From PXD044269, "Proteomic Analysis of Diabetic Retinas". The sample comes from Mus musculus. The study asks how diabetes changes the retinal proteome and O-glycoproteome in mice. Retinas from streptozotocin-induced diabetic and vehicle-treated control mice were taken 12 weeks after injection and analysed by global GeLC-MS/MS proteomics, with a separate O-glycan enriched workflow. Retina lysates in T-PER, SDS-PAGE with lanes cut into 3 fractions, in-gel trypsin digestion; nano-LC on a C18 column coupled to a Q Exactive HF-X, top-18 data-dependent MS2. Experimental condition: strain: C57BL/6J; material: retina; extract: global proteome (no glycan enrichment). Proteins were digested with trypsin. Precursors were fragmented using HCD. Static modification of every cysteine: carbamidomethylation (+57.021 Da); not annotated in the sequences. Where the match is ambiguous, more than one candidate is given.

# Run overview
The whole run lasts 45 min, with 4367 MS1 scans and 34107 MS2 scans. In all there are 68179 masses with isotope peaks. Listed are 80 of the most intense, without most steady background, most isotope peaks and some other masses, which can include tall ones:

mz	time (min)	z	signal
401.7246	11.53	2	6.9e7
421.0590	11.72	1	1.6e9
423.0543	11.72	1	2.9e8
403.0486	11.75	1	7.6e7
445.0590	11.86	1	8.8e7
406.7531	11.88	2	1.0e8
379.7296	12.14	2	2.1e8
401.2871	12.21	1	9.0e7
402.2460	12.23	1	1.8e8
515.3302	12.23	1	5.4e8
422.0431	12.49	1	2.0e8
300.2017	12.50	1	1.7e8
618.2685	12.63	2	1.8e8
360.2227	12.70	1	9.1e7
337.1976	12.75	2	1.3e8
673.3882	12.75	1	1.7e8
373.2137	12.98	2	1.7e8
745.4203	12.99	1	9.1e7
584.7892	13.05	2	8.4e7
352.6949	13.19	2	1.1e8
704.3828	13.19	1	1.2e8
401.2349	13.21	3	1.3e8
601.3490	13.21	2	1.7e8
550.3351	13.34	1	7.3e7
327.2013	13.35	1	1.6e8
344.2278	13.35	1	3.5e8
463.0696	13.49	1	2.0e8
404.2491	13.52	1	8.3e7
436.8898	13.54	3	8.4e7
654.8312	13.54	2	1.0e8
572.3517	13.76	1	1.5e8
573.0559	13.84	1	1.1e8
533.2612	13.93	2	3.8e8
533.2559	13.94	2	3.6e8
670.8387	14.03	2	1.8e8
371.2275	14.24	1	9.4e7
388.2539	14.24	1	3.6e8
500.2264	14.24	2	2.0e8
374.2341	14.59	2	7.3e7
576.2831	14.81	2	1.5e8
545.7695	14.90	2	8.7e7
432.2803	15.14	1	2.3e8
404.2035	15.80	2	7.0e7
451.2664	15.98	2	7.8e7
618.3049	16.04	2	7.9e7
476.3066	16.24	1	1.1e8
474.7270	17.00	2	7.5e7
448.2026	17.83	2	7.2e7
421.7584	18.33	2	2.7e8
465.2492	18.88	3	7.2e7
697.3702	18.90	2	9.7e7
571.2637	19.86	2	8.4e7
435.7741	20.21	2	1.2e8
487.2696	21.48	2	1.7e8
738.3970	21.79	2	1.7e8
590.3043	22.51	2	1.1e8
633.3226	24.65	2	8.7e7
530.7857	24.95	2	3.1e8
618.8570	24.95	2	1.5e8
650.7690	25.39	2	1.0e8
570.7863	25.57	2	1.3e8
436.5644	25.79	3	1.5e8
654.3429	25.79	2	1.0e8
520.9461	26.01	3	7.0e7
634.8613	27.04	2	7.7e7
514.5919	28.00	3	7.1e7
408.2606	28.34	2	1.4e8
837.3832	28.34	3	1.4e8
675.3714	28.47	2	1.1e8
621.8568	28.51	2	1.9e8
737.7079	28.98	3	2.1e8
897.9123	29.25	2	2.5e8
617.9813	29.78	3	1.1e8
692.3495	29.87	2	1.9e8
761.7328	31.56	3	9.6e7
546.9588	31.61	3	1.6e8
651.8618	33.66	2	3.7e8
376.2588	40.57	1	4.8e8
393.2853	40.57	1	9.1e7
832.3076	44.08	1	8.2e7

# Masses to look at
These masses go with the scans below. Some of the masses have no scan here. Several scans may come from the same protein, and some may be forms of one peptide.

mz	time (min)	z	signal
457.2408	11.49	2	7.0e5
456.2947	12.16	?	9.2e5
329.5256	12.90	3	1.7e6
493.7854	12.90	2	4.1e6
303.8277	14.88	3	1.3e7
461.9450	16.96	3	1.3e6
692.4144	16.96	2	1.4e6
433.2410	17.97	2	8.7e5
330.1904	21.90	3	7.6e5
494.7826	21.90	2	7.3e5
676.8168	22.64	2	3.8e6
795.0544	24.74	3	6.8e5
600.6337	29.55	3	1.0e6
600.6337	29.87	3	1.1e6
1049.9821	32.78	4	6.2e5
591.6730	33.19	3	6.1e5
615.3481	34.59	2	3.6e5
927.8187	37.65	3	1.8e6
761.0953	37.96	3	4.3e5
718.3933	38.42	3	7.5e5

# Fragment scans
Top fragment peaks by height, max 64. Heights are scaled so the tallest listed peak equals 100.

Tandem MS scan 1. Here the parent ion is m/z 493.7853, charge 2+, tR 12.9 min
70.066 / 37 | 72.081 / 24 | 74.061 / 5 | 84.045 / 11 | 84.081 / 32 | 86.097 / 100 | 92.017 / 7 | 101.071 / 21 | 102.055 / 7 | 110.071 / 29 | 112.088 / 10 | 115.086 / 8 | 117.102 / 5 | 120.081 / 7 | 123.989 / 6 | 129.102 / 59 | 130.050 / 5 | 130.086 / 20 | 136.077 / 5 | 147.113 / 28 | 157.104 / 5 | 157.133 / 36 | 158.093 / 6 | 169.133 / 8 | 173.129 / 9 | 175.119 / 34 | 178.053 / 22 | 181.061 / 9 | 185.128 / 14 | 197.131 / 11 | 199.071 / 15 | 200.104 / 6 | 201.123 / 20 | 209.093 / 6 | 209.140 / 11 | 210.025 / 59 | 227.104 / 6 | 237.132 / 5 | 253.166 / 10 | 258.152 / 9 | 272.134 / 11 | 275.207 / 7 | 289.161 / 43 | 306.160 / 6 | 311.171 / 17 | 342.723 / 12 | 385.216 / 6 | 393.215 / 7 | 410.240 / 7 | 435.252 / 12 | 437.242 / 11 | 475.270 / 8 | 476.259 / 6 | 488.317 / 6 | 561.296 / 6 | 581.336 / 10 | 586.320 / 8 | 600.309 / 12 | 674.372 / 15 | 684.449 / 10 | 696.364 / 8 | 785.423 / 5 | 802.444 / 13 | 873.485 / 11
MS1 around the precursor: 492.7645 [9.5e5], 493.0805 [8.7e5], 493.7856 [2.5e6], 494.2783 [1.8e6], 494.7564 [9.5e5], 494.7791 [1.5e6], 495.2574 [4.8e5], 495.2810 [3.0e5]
Peaks accounted for: 84.045 [E-H2O immonium], 84.081 [K-NH3 immonium], 86.097 [L/I immonium], 101.071 [Q immonium], 102.055 [E immonium], 112.088 [R-NH3 immonium], 129.102 [y_1-H2O], 130.086 [y_1-NH3], 147.113 [y_1], 157.133 [a_2], 185.128 [b_2], 393.215 [y_6-NH3(2+)], 437.242 [y_7(2+)], 561.296 [y_4], 674.372 [y_5], 785.423 [y_6-NH3], 802.444 [y_6], 873.485 [y_7]
Best match: LAQIREEK - 0.85 or LAQKEELR - 0.10
Another sequence also explains some of the peaks.
Looks chimeric with: DLRPVDNR (2+), giving 175.119 [y_1], 289.161 [y_2], 385.216 [b_3], 581.336 [b_5], 600.309 [y_5], 696.364 [b_6]

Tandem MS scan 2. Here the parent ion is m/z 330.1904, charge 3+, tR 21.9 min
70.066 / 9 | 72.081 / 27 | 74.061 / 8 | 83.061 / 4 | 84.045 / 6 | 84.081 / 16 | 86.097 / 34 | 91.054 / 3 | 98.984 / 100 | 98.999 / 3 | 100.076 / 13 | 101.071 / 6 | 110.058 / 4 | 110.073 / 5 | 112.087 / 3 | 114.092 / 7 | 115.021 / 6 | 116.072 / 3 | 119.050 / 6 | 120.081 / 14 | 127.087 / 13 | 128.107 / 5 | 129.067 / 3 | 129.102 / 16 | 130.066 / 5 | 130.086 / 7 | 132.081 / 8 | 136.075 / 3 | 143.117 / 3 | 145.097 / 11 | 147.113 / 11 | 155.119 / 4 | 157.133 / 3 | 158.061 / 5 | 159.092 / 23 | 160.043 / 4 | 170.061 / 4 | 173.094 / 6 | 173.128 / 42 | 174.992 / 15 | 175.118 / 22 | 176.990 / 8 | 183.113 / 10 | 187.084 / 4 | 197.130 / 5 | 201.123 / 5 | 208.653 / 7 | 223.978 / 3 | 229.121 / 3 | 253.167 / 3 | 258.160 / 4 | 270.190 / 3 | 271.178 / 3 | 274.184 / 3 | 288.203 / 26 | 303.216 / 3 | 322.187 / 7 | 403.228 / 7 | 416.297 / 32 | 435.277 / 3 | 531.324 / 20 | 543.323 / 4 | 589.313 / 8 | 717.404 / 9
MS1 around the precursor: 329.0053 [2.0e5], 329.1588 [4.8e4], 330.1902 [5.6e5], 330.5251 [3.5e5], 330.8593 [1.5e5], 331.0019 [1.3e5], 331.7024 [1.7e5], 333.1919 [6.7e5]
Peaks accounted for: 72.081 [V immonium], 74.061 [y_1(2+)], 84.081 [K-NH3 immonium], 86.097 [L/I immonium], 112.087 [R-NH3 immonium], 129.102 [y_1-H2O], 130.086 [y_1-NH3], 145.097 [a_2], 147.113 [y_1], 159.092 [W immonium], 173.094 [b_2], 208.653 [y_3(2+)], 303.216 [y_2], 416.297 [y_3], 531.324 [y_4], 717.404 [y_5]
Best match: ATVWDLRK - 0.99
Source protein: Protein transport protein Sec31A (Sec31a, Q3UPL0)

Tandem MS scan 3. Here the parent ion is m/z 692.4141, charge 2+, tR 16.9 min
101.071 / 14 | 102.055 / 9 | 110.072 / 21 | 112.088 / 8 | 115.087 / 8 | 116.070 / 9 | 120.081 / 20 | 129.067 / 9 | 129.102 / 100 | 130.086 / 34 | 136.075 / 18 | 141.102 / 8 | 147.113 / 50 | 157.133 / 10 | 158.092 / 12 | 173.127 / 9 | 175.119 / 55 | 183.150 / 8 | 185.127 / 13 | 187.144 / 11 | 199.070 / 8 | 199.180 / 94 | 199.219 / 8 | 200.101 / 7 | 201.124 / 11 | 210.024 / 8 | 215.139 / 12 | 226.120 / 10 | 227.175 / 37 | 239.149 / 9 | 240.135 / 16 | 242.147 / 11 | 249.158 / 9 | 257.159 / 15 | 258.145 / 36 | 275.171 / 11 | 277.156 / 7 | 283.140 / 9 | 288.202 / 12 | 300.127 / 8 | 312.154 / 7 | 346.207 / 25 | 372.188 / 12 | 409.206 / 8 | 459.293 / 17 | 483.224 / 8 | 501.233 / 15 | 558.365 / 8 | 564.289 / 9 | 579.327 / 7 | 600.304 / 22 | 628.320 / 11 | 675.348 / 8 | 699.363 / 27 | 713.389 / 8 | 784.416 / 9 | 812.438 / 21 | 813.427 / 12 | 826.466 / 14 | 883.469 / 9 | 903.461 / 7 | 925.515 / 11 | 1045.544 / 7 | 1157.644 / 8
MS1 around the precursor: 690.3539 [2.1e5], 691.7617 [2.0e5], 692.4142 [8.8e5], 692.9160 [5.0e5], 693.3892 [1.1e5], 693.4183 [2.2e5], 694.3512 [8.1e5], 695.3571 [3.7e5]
Peaks accounted for: 101.071 [Q immonium], 102.055 [E immonium], 129.102 [y_1-H2O], 130.086 [y_1-NH3], 147.113 [y_1], 199.180 [a_2], 227.175 [b_2], 242.147 [int(IAG)], 257.159 [y_2-H2O], 258.145 [y_2-NH3], 275.171 [y_2], 346.207 [y_3], 372.188 [int(AGDK)], 459.293 [y_4], 558.365 [y_5], 579.327 [y_11(2+)], 826.466 [b_8], 1157.644 [y_11]
Best match: IIAGDKEVVIAQK - 0.99
Source protein: Protein transport protein Sec31A (Sec31a, Q3UPL0)

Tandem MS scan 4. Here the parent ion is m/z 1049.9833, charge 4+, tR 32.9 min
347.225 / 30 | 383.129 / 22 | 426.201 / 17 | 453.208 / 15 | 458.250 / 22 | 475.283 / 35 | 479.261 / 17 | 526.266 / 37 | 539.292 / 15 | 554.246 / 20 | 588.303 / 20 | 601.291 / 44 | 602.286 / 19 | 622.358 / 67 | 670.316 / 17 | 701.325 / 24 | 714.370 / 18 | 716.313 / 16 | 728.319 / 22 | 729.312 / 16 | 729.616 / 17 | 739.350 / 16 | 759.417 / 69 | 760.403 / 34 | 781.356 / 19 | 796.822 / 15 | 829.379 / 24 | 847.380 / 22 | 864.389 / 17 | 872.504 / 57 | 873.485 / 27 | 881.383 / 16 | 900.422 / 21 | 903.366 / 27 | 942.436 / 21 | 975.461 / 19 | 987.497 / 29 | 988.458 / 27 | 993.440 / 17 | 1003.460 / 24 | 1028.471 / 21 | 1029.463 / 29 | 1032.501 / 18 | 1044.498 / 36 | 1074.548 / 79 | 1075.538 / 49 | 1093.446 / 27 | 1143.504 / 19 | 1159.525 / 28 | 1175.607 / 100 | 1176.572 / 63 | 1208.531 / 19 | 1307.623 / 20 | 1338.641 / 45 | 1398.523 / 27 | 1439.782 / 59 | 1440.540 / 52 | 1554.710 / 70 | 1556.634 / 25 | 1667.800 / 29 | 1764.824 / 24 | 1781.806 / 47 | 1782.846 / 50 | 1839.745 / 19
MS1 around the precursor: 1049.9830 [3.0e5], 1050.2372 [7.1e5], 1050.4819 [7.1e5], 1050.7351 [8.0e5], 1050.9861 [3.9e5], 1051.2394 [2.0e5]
Peaks accounted for: 347.225 [y_3], 383.129 [b_3], 453.208 [b_12(3+)], 475.283 [y_4], 479.261 [b_5-H3PO4], 588.303 [y_10(2+)], 622.358 [y_5], 728.319 [b_13-NH3(2+)], 759.417 [y_6], 872.504 [y_7], 881.383 [b_16-H3PO4(2+)], 1074.548 [y_9], 1093.446 [b_19-H2O(2+)], 1159.525 [b_21-H3PO4(2+)], 1175.607 [y_10], 1208.531 [b_21(2+)], 1667.800 [y_14], 1764.824 [y_15-NH3]
Best match: SKS[+79.9663]PPPPEEEAKDEEEDQTLVNLDTYTSDLHFQISK - 0.70 or S[+79.9663]KSPPPPEEEAKDEEEDQTLVNLDTYTSDLHFQISK - 0.20
Too few site-determining ions to place the modification firmly.
Source protein: Heterogeneous nuclear ribonucleoprotein U-like protein 2 (Hnrnpul2, Q00PI9)

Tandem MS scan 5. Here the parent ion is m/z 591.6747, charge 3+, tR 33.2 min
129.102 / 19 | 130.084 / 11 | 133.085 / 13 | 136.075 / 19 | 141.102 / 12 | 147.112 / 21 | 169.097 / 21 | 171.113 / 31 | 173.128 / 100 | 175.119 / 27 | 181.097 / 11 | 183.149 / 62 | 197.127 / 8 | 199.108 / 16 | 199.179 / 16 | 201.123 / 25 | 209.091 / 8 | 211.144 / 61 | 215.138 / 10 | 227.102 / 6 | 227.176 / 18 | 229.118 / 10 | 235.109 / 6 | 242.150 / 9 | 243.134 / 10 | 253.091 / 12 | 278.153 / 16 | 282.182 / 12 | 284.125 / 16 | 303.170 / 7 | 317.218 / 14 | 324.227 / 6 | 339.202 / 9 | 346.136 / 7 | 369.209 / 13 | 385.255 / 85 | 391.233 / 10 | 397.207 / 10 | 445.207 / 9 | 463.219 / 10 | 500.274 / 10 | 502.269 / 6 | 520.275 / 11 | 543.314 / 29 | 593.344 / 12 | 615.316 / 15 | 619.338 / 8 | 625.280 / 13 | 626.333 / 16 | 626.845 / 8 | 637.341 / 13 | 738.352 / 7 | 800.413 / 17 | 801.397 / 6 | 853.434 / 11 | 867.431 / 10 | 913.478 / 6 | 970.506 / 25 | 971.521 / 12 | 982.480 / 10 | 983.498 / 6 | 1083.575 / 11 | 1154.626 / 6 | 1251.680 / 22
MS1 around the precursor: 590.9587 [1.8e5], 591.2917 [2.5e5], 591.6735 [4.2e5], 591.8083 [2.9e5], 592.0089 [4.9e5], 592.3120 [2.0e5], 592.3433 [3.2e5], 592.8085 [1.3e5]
Peaks accounted for: 136.075 [Y immonium], 171.113 [a_2], 175.119 [y_1], 181.097 [b_2-H2O], 199.108 [b_2], 242.150 [int(ALG)], 278.153 [b_3-H2O], 282.182 [int(LPA)], 324.227 [int(PLL)], 339.202 [int(PALG)], 385.255 [y_3], 391.233 [b_4-H2O], 500.274 [y_4], 619.338 [y_5-H2O], 637.341 [y_5], 800.413 [y_6], 913.478 [y_7], 970.506 [y_8], 1083.575 [y_9], 1154.626 [y_10], 1251.680 [y_11]
Best match: PTPLLPALGLYHDPLR - 0.99
Source protein: Potassium voltage-gated channel subfamily B member 1 (Kcnb1, Q03717)

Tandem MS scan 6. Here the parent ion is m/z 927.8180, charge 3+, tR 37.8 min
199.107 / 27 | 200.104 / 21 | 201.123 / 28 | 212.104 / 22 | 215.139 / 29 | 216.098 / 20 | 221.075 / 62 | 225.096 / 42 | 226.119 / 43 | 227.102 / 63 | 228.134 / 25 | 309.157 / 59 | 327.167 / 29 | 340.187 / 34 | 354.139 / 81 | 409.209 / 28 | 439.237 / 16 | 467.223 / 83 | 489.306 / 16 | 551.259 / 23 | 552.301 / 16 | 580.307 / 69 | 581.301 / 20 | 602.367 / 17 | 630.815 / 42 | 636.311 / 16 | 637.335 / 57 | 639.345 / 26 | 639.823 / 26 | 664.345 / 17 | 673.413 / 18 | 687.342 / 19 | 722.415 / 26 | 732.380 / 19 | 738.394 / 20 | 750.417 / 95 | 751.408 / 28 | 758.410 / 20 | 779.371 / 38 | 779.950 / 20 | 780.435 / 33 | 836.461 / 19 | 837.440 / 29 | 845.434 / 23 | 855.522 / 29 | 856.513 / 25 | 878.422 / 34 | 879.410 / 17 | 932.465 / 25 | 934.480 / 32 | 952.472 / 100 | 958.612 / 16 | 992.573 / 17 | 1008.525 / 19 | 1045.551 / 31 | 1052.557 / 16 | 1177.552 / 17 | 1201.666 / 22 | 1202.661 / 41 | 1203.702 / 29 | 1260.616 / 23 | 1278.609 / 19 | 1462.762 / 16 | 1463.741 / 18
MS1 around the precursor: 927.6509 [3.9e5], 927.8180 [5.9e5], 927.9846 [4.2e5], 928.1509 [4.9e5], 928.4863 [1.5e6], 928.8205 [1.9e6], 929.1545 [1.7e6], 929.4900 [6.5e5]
Peaks accounted for: 215.139 [a_2], 489.306 [y_4], 580.307 [y_10(2+)], 636.311 [y_11-NH3(2+)], 637.335 [b_6], 722.415 [a_7], 738.394 [b_14-H2O(2+)], 750.417 [b_7]
Best match: LEGHTVLYIPAEAVQ[+0.9840]MDPEVVVKDK - 0.20 or QAPFRSPTTPSVFSPSGNRTPIPPSR - 0.05
Source protein: Dynein axonemal heavy chain 2 (Dnah2, P0C6F1), if the peptide is right

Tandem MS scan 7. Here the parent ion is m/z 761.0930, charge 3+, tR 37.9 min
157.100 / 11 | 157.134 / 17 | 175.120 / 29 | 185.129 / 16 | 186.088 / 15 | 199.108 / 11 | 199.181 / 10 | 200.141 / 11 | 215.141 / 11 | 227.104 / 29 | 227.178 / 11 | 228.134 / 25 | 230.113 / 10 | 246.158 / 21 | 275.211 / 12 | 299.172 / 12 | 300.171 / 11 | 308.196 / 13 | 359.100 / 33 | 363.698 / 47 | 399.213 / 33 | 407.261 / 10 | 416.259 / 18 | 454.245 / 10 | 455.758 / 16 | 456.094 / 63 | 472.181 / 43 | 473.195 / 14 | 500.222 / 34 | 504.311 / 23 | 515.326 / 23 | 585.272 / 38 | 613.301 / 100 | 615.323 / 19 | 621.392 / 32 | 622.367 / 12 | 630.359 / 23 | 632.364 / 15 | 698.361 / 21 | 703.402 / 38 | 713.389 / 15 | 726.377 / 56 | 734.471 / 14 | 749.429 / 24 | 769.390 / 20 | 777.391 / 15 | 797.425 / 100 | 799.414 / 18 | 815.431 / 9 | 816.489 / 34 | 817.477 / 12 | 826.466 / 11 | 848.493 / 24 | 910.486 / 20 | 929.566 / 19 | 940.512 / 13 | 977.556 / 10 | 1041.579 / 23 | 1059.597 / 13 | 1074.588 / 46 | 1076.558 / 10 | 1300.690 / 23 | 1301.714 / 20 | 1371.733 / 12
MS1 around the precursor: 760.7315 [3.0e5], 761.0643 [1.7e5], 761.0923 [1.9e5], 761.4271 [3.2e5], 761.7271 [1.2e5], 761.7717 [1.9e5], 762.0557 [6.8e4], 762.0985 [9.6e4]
Peaks accounted for: 186.088 [int(AGG)], 275.211 [y_2], 299.172 [int(IAGG)], 500.222 [b_5], 504.311 [y_4], 613.301 [b_6], 632.364 [y_5], 703.402 [y_6], 726.377 [b_7], 797.425 [b_8], 816.489 [y_7], 826.466 [y_16-NH3(2+)], 910.486 [b_9], 929.566 [y_8], 1041.579 [y_9-NH3], 1300.690 [y_12], 1371.733 [y_13]
Best match: M[+15.9949]AD[-18.0106]AIILAIAGGQELLAQTQKK - 0.85
Source protein: Protein transport protein Sec31A (Sec31a, Q3UPL0)

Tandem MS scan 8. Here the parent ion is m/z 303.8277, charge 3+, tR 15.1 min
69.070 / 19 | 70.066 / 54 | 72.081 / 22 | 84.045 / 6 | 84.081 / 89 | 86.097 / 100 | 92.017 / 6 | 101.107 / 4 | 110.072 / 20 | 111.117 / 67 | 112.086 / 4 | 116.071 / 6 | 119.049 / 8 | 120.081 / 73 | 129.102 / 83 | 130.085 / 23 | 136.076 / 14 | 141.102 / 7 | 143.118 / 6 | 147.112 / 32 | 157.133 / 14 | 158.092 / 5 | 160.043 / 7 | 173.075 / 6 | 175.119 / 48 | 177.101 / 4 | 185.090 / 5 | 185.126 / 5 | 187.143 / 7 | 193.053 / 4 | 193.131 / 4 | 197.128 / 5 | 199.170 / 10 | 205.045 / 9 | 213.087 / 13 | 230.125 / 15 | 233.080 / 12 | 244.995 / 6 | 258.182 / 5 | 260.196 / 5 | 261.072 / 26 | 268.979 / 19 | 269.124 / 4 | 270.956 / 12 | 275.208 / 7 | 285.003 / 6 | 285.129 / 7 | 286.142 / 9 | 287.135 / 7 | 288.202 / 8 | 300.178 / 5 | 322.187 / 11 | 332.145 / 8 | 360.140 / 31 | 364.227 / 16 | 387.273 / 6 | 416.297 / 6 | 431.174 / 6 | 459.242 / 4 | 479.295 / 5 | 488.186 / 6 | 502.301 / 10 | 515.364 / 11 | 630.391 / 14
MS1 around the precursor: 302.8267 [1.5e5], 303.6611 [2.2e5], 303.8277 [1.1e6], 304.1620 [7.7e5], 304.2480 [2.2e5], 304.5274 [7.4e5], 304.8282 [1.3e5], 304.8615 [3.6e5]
Peaks accounted for: none made
Best match: unidentified

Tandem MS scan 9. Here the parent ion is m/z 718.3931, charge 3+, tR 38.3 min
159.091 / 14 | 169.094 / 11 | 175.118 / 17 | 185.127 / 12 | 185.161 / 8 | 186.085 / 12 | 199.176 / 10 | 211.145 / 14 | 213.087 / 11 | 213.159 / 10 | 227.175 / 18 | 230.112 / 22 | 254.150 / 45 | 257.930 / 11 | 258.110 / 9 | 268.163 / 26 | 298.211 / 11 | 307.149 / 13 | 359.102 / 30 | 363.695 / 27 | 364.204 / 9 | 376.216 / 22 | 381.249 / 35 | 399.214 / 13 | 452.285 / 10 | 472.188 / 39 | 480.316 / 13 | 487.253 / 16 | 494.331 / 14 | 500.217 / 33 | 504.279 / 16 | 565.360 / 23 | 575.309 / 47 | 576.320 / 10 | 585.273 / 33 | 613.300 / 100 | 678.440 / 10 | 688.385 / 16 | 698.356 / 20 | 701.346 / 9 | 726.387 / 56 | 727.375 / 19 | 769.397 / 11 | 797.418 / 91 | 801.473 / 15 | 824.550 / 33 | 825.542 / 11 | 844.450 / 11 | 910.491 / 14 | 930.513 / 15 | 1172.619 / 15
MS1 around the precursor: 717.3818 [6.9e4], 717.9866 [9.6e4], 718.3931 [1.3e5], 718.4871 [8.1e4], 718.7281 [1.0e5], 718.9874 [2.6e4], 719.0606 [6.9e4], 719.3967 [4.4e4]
Compared with scan 7, the neutral mass is about 128.10 Da lighter. Recurring here: that scan's b_5, b_6, b_7, b_8 and b_9. Shifted by that mass: scan 7's y_4 to 376.216 (y_3 here), y_6 to 575.309 (y_5 here), y_7 to 688.385 (y_6 here), y_8 to 801.473 (y_7 here).
Peaks accounted for: 186.085 [int(AGG)], 298.211 [int(AII)], 376.216 [y_3], 487.253 [y_4-NH3], 500.217 [b_5], 504.279 [y_4], 575.309 [y_5], 613.300 [b_6], 688.385 [y_6], 726.387 [b_7], 797.418 [b_8], 801.473 [y_7], 910.491 [b_9], 930.513 [y_8], 1172.619 [y_11]
Best match: M[+15.9949]AD[-18.0106]AIILAIAGGQELLAQTQK - 0.85
Source protein: Protein transport protein Sec31A (Sec31a, Q3UPL0)

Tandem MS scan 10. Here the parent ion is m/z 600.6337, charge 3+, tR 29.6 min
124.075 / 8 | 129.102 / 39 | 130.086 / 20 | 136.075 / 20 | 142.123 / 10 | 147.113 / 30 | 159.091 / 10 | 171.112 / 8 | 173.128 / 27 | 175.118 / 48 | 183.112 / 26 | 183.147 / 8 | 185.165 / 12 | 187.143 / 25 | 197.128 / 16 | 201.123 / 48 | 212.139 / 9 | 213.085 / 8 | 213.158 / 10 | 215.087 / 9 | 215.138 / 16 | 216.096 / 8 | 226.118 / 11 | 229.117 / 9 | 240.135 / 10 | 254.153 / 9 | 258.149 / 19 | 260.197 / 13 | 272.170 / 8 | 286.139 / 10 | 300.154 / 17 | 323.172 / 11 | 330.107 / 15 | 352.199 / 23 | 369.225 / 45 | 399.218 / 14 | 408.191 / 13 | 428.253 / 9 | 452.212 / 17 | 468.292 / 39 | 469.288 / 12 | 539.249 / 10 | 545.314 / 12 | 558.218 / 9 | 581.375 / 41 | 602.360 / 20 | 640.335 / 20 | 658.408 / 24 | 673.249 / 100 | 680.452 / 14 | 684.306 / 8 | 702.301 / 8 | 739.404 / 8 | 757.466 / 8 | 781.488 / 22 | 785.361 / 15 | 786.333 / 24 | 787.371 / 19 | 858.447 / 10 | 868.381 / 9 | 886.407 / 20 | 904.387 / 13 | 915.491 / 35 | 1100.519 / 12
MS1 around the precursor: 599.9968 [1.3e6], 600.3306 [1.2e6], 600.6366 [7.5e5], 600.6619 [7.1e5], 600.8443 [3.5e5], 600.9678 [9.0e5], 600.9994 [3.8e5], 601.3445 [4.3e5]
Peaks accounted for: 129.102 [y_1-H2O], 130.086 [y_1-NH3], 147.113 [y_1], 197.128 [b_2-CH4SO], 468.292 [int(TLRP)], 558.218 [b_5], 673.249 [b_6], 739.404 [y_6-H2O], 786.333 [b_7], 915.491 [y_8]
Best match: M[+15.9949]LD[-18.0106]AEDIVGTLRPDEK - 0.15 or M[+15.9949]LDAED[-18.0106]IVGTLRPDEK - 0.10 or M[+15.9949]LDAE[-18.0106]DIVGTLRPDEK - 0.10
Too few site-determining ions to place the modification firmly.
Source protein: a variant or close relative of Alpha-actinin-4 (Actn4, P57780), if the peptide is right

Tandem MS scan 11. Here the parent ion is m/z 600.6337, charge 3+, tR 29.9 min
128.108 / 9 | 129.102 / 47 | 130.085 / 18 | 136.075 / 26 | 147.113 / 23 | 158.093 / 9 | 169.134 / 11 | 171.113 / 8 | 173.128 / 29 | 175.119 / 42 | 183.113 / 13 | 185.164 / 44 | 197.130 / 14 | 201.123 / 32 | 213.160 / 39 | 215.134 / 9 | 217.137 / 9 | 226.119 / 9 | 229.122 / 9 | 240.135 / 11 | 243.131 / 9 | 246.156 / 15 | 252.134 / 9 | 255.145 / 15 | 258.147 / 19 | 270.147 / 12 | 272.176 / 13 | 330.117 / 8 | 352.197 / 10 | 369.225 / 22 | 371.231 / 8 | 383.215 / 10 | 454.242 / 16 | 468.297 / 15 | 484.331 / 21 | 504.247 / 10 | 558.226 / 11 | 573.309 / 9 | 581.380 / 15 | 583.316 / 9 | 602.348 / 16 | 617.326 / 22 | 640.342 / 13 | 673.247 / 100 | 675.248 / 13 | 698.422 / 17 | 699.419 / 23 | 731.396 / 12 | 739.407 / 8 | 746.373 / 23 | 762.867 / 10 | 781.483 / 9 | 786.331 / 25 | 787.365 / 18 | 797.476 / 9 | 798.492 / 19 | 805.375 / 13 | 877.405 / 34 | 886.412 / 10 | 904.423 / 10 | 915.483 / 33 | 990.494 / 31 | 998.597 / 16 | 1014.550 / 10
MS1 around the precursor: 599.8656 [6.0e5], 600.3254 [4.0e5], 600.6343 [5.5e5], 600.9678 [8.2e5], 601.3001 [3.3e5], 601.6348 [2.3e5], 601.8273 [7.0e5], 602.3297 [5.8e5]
Peaks accounted for: 129.102 [y_1-H2O], 130.085 [y_1-NH3], 147.113 [y_1], 258.147 [y_2-H2O], 558.226 [b_5], 673.247 [b_6], 739.407 [y_6-H2O], 762.867 [b_14(2+)], 786.331 [b_7], 915.483 [y_8], 1014.550 [y_9]
Best match: M[+15.9949]LD[-18.0106]AEDIVGTLRPDEK - 0.20 or M[+15.9949]LDAED[-18.0106]IVGTLRPDEK - 0.10 or M[+15.9949]LDAE[-18.0106]DIVGTLRPDEK - 0.10
Too few site-determining ions to place the modification firmly.
Source protein: a variant or close relative of Alpha-actinin-4 (Actn4, P57780), if the peptide is right

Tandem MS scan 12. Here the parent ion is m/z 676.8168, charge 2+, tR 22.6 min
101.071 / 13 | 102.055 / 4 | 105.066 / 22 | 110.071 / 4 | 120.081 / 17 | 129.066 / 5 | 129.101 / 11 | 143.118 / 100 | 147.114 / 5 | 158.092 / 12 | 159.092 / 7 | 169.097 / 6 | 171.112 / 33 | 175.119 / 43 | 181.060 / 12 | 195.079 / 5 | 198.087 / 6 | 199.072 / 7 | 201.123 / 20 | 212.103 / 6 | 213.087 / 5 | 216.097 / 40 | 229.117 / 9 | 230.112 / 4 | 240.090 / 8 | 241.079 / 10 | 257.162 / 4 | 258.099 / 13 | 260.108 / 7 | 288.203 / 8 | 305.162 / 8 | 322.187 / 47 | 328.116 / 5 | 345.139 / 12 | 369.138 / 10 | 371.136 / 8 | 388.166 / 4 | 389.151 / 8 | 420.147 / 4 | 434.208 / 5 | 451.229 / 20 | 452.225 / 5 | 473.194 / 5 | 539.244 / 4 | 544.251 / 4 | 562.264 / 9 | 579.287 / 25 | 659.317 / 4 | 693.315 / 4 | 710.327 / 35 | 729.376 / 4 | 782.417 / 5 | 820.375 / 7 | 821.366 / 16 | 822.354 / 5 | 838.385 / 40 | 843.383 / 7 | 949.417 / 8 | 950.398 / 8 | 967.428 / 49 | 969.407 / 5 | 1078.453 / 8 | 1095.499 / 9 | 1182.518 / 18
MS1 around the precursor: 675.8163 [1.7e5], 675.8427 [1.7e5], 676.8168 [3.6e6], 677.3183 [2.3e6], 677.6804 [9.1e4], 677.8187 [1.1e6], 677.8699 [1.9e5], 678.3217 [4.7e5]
Peaks accounted for: 101.071 [Q immonium], 102.055 [E immonium], 120.081 [F immonium], 143.118 [a_2], 158.092 [y_1-NH3], 171.112 [b_2], 175.119 [y_1], 198.087 [int(SQ-H2O)], 201.123 [int(IS)], 216.097 [int(SQ)], 260.108 [int(QM)], 305.162 [y_2-NH3], 322.187 [y_2], 345.139 [int(SQE)], 371.136 [int(EQM-H2O)], 388.166 [int(QMQ)], 389.151 [int(EQM)], 451.229 [y_3], 473.194 [int(SQEQ)], 539.244 [y_8-H2O(2+)], 562.264 [y_4-NH3], 579.287 [y_4], 710.327 [y_5], 820.375 [y_6-H2O], 821.366 [y_6-NH3], 838.385 [y_6], 949.417 [y_7-H2O], 950.398 [y_7-NH3], 967.428 [y_7], 1078.453 [y_8-NH3], 1182.518 [y_9]
Best match: GISQEQMQEFR - 0.99
Source protein: Alpha-actinin-4 (Actn4, P57780)

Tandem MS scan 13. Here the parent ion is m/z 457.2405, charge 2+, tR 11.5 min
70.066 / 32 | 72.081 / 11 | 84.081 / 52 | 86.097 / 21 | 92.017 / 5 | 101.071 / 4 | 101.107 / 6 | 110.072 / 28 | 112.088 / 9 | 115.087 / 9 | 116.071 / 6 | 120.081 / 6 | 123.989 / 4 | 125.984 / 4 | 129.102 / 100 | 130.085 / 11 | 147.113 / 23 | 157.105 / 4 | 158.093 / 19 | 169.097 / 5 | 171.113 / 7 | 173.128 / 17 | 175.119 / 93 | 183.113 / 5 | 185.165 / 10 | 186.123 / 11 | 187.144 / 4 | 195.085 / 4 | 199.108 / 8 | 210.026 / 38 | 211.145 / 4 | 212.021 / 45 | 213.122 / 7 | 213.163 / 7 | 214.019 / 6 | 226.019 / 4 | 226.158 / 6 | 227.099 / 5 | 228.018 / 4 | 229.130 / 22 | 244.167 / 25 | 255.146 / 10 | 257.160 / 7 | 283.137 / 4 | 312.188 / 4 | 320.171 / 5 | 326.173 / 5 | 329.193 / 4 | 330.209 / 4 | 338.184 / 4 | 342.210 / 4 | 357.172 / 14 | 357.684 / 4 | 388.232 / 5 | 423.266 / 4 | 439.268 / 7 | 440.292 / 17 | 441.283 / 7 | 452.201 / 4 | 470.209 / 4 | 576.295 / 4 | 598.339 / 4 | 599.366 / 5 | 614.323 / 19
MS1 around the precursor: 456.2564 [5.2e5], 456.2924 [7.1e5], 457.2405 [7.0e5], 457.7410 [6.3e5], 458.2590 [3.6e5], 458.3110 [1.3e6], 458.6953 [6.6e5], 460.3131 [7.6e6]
Peaks accounted for: 70.066 [P immonium], 84.081 [K-NH3 immonium], 86.097 [L/I immonium], 101.107 [K immonium], 110.072 [H immonium], 129.102 [y_1-H2O], 130.085 [y_1-NH3], 147.113 [y_1], 173.128 [a_2], 183.113 [b_2-H2O], 244.167 [y_2], 283.137 [b_6-H2O(2+)], 320.171 [b_3-H2O], 338.184 [b_3], 576.295 [y_6]
Best match: SLHGSTSPK - 0.90
Source protein: Potassium voltage-gated channel subfamily B member 1 (Kcnb1, Q03717)

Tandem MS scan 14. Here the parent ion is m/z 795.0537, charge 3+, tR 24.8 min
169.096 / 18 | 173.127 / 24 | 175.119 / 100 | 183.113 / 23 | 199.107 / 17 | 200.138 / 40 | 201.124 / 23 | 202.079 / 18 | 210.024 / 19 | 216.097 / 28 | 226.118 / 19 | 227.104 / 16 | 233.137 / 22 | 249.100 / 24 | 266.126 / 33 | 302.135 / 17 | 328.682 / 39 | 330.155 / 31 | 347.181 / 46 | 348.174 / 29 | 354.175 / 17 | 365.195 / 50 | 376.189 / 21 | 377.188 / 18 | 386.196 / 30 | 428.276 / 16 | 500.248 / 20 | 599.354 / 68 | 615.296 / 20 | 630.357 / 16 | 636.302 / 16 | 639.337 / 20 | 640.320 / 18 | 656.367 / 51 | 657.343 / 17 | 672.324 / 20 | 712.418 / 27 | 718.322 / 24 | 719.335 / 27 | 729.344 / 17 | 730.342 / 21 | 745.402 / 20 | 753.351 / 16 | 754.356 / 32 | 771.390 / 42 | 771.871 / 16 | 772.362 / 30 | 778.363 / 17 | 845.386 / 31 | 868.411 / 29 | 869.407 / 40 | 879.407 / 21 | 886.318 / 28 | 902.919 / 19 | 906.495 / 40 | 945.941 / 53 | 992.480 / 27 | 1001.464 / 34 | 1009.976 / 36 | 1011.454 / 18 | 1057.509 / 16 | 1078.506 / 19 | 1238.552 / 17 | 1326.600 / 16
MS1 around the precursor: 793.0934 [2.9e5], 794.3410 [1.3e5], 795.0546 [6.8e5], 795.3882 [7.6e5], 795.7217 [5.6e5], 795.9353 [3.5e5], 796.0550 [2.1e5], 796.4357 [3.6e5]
Peaks accounted for: 175.119 [y_1], 200.138 [a_2], 216.097 [int(SGA)], 328.682 [y_5(2+)], 347.181 [b_3-H2O], 365.195 [b_3], 377.188 [y_6-H2O(2+)], 386.196 [y_6(2+)], 428.276 [y_3], 500.248 [y_8(2+)], 639.337 [y_5-NH3], 656.367 [y_5], 754.356 [y_6-NH3], 771.390 [y_6], 771.871 [y_14(2+)], 868.411 [y_7-H2O], 945.941 [y_17(2+)], 1001.464 [y_18-NH3(2+)], 1009.976 [y_18(2+)], 1078.506 [y_19(2+)]
Best match: NLHQSNFSLSGAQIDDNNPRR - 0.90
Source protein: Dihydropyrimidinase-related protein 1 (Crmp1, P97427)

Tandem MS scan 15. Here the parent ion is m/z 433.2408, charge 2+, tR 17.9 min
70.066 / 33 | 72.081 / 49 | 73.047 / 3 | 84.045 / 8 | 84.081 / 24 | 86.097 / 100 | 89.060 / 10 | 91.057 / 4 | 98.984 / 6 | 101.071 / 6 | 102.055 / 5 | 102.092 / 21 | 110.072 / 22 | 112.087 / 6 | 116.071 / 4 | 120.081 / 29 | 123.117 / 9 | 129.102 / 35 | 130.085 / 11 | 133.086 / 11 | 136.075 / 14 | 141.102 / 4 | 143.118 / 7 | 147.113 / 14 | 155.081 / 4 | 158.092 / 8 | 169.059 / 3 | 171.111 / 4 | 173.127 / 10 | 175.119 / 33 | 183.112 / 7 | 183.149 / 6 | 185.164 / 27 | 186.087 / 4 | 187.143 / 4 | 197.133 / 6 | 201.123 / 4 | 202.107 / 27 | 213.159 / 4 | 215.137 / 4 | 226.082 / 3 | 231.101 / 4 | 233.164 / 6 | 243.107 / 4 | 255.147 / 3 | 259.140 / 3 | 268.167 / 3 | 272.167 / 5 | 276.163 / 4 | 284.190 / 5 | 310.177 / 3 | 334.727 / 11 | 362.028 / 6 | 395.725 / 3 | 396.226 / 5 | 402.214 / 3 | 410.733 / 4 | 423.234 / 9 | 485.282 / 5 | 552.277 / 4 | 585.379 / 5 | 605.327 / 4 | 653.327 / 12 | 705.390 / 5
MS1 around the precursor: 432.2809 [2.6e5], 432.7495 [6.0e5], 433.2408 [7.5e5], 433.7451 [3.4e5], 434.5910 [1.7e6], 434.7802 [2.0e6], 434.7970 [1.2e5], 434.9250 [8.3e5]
Peaks accounted for: 72.081 [V immonium], 84.045 [E-H2O immonium], 86.097 [L/I immonium], 102.055 [E immonium], 112.087 [R-NH3 immonium], 120.081 [F immonium], 158.092 [y_1-NH3], 175.119 [y_1], 185.164 [a_2], 213.159 [b_2], 259.140 [y_2-NH3], 276.163 [y_2], 423.234 [y_3], 552.277 [y_4], 653.327 [y_5]
Best match: VLTEFTR - 0.75
Source protein: Importin-9 (Ipo9, Q91YE6), if the peptide is right

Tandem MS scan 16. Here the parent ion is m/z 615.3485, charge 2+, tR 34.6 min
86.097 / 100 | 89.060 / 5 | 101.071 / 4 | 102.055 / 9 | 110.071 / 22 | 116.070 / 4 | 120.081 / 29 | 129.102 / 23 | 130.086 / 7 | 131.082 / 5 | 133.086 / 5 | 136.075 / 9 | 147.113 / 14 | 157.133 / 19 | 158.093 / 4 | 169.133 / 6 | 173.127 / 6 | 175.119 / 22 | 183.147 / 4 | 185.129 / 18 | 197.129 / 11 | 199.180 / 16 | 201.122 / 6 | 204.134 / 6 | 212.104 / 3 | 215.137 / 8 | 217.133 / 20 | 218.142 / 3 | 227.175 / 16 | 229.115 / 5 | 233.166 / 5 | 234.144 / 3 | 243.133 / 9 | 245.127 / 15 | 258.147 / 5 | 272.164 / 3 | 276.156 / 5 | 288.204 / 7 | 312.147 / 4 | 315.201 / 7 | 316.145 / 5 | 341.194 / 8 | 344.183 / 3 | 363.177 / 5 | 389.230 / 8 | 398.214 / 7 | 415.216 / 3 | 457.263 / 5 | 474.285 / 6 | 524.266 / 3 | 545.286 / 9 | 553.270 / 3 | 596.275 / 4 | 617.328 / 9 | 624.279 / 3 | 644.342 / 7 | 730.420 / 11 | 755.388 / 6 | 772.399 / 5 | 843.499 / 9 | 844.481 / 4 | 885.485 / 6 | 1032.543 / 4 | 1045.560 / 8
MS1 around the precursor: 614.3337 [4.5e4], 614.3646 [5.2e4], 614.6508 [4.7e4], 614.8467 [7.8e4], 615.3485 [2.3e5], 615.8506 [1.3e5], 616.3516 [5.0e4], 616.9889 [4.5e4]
Peaks accounted for: 86.097 [L/I immonium], 157.133 [a_2], 158.093 [y_1-NH3], 175.119 [y_1], 185.129 [b_2], 272.164 [b_3], 288.204 [y_2], 457.263 [y_3-NH3], 474.285 [y_3], 617.328 [y_4], 730.420 [y_5], 843.499 [y_6], 1045.560 [y_8]
Best match: LASDLLE[+14.0157]WIR - 0.85
Source protein: Alpha-actinin-4 (Actn4, P57780) (or a close relative)

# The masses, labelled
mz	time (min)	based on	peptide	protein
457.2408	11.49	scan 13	SLHGSTSPK	Kcnb1
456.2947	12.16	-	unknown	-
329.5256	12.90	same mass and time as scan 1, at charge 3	LAQIREEK	-
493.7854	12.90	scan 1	LAQIREEK	-
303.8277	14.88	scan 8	unknown	-
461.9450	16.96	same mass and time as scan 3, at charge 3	IIAGDKEVVIAQK	Sec31a
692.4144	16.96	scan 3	IIAGDKEVVIAQK	Sec31a
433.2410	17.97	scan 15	VLTEFTR (uncertain)	Ipo9, if the peptide is right
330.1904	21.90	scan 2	ATVWDLRK	Sec31a
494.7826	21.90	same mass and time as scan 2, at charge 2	ATVWDLRK	Sec31a
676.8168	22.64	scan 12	GISQEQMQEFR	Actn4
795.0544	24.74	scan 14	NLHQSNFSLSGAQIDDNNPRR	Crmp1
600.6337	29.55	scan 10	M[+15.9949]LD[-18.0106]AEDIVGTLRPDEK (only a guess)	a variant or close relative of Actn4, if the peptide is right
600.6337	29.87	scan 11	M[+15.9949]LD[-18.0106]AEDIVGTLRPDEK (only a guess)	a variant or close relative of Actn4, if the peptide is right
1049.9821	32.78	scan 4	SKS[+79.9663]PPPPEEEAKDEEEDQTLVNLDTYTSDLHFQISK (site uncertain)	Hnrnpul2
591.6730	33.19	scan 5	PTPLLPALGLYHDPLR	Kcnb1
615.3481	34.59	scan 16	LASDLLE[+14.0157]WIR	Actn4 (or a close relative)
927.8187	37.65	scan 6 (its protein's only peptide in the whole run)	LEGHTVLYIPAEAVQ[+0.9840]MDPEVVVKDK (only a guess)	Dnah2, if the peptide is right (rests on one peptide)
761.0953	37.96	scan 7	M[+15.9949]AD[-18.0106]AIILAIAGGQELLAQTQKK	Sec31a
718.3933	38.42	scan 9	M[+15.9949]AD[-18.0106]AIILAIAGGQELLAQTQK	Sec31a

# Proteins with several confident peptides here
- Scans 2, 3, 7 and 9: 4 peptides of Protein transport protein Sec31A (Sec31a, Q3UPL0). These scans cover residues 106-118, 193-200 and 594-615 of its 1230 residues.
- Scans 5 and 13: 2 peptides of Potassium voltage-gated channel subfamily B member 1 (Kcnb1, Q03717). These scans cover residues 680-695 and 776-784 of its 857 residues.
- Scans 12 and 16: 2 peptides of Alpha-actinin-4 (Actn4, P57780). These scans cover residues 302-311 and 762-772 of its 912 residues. 1 of the peptides could also come from a close relative. Scans 10 and 11 may belong here too.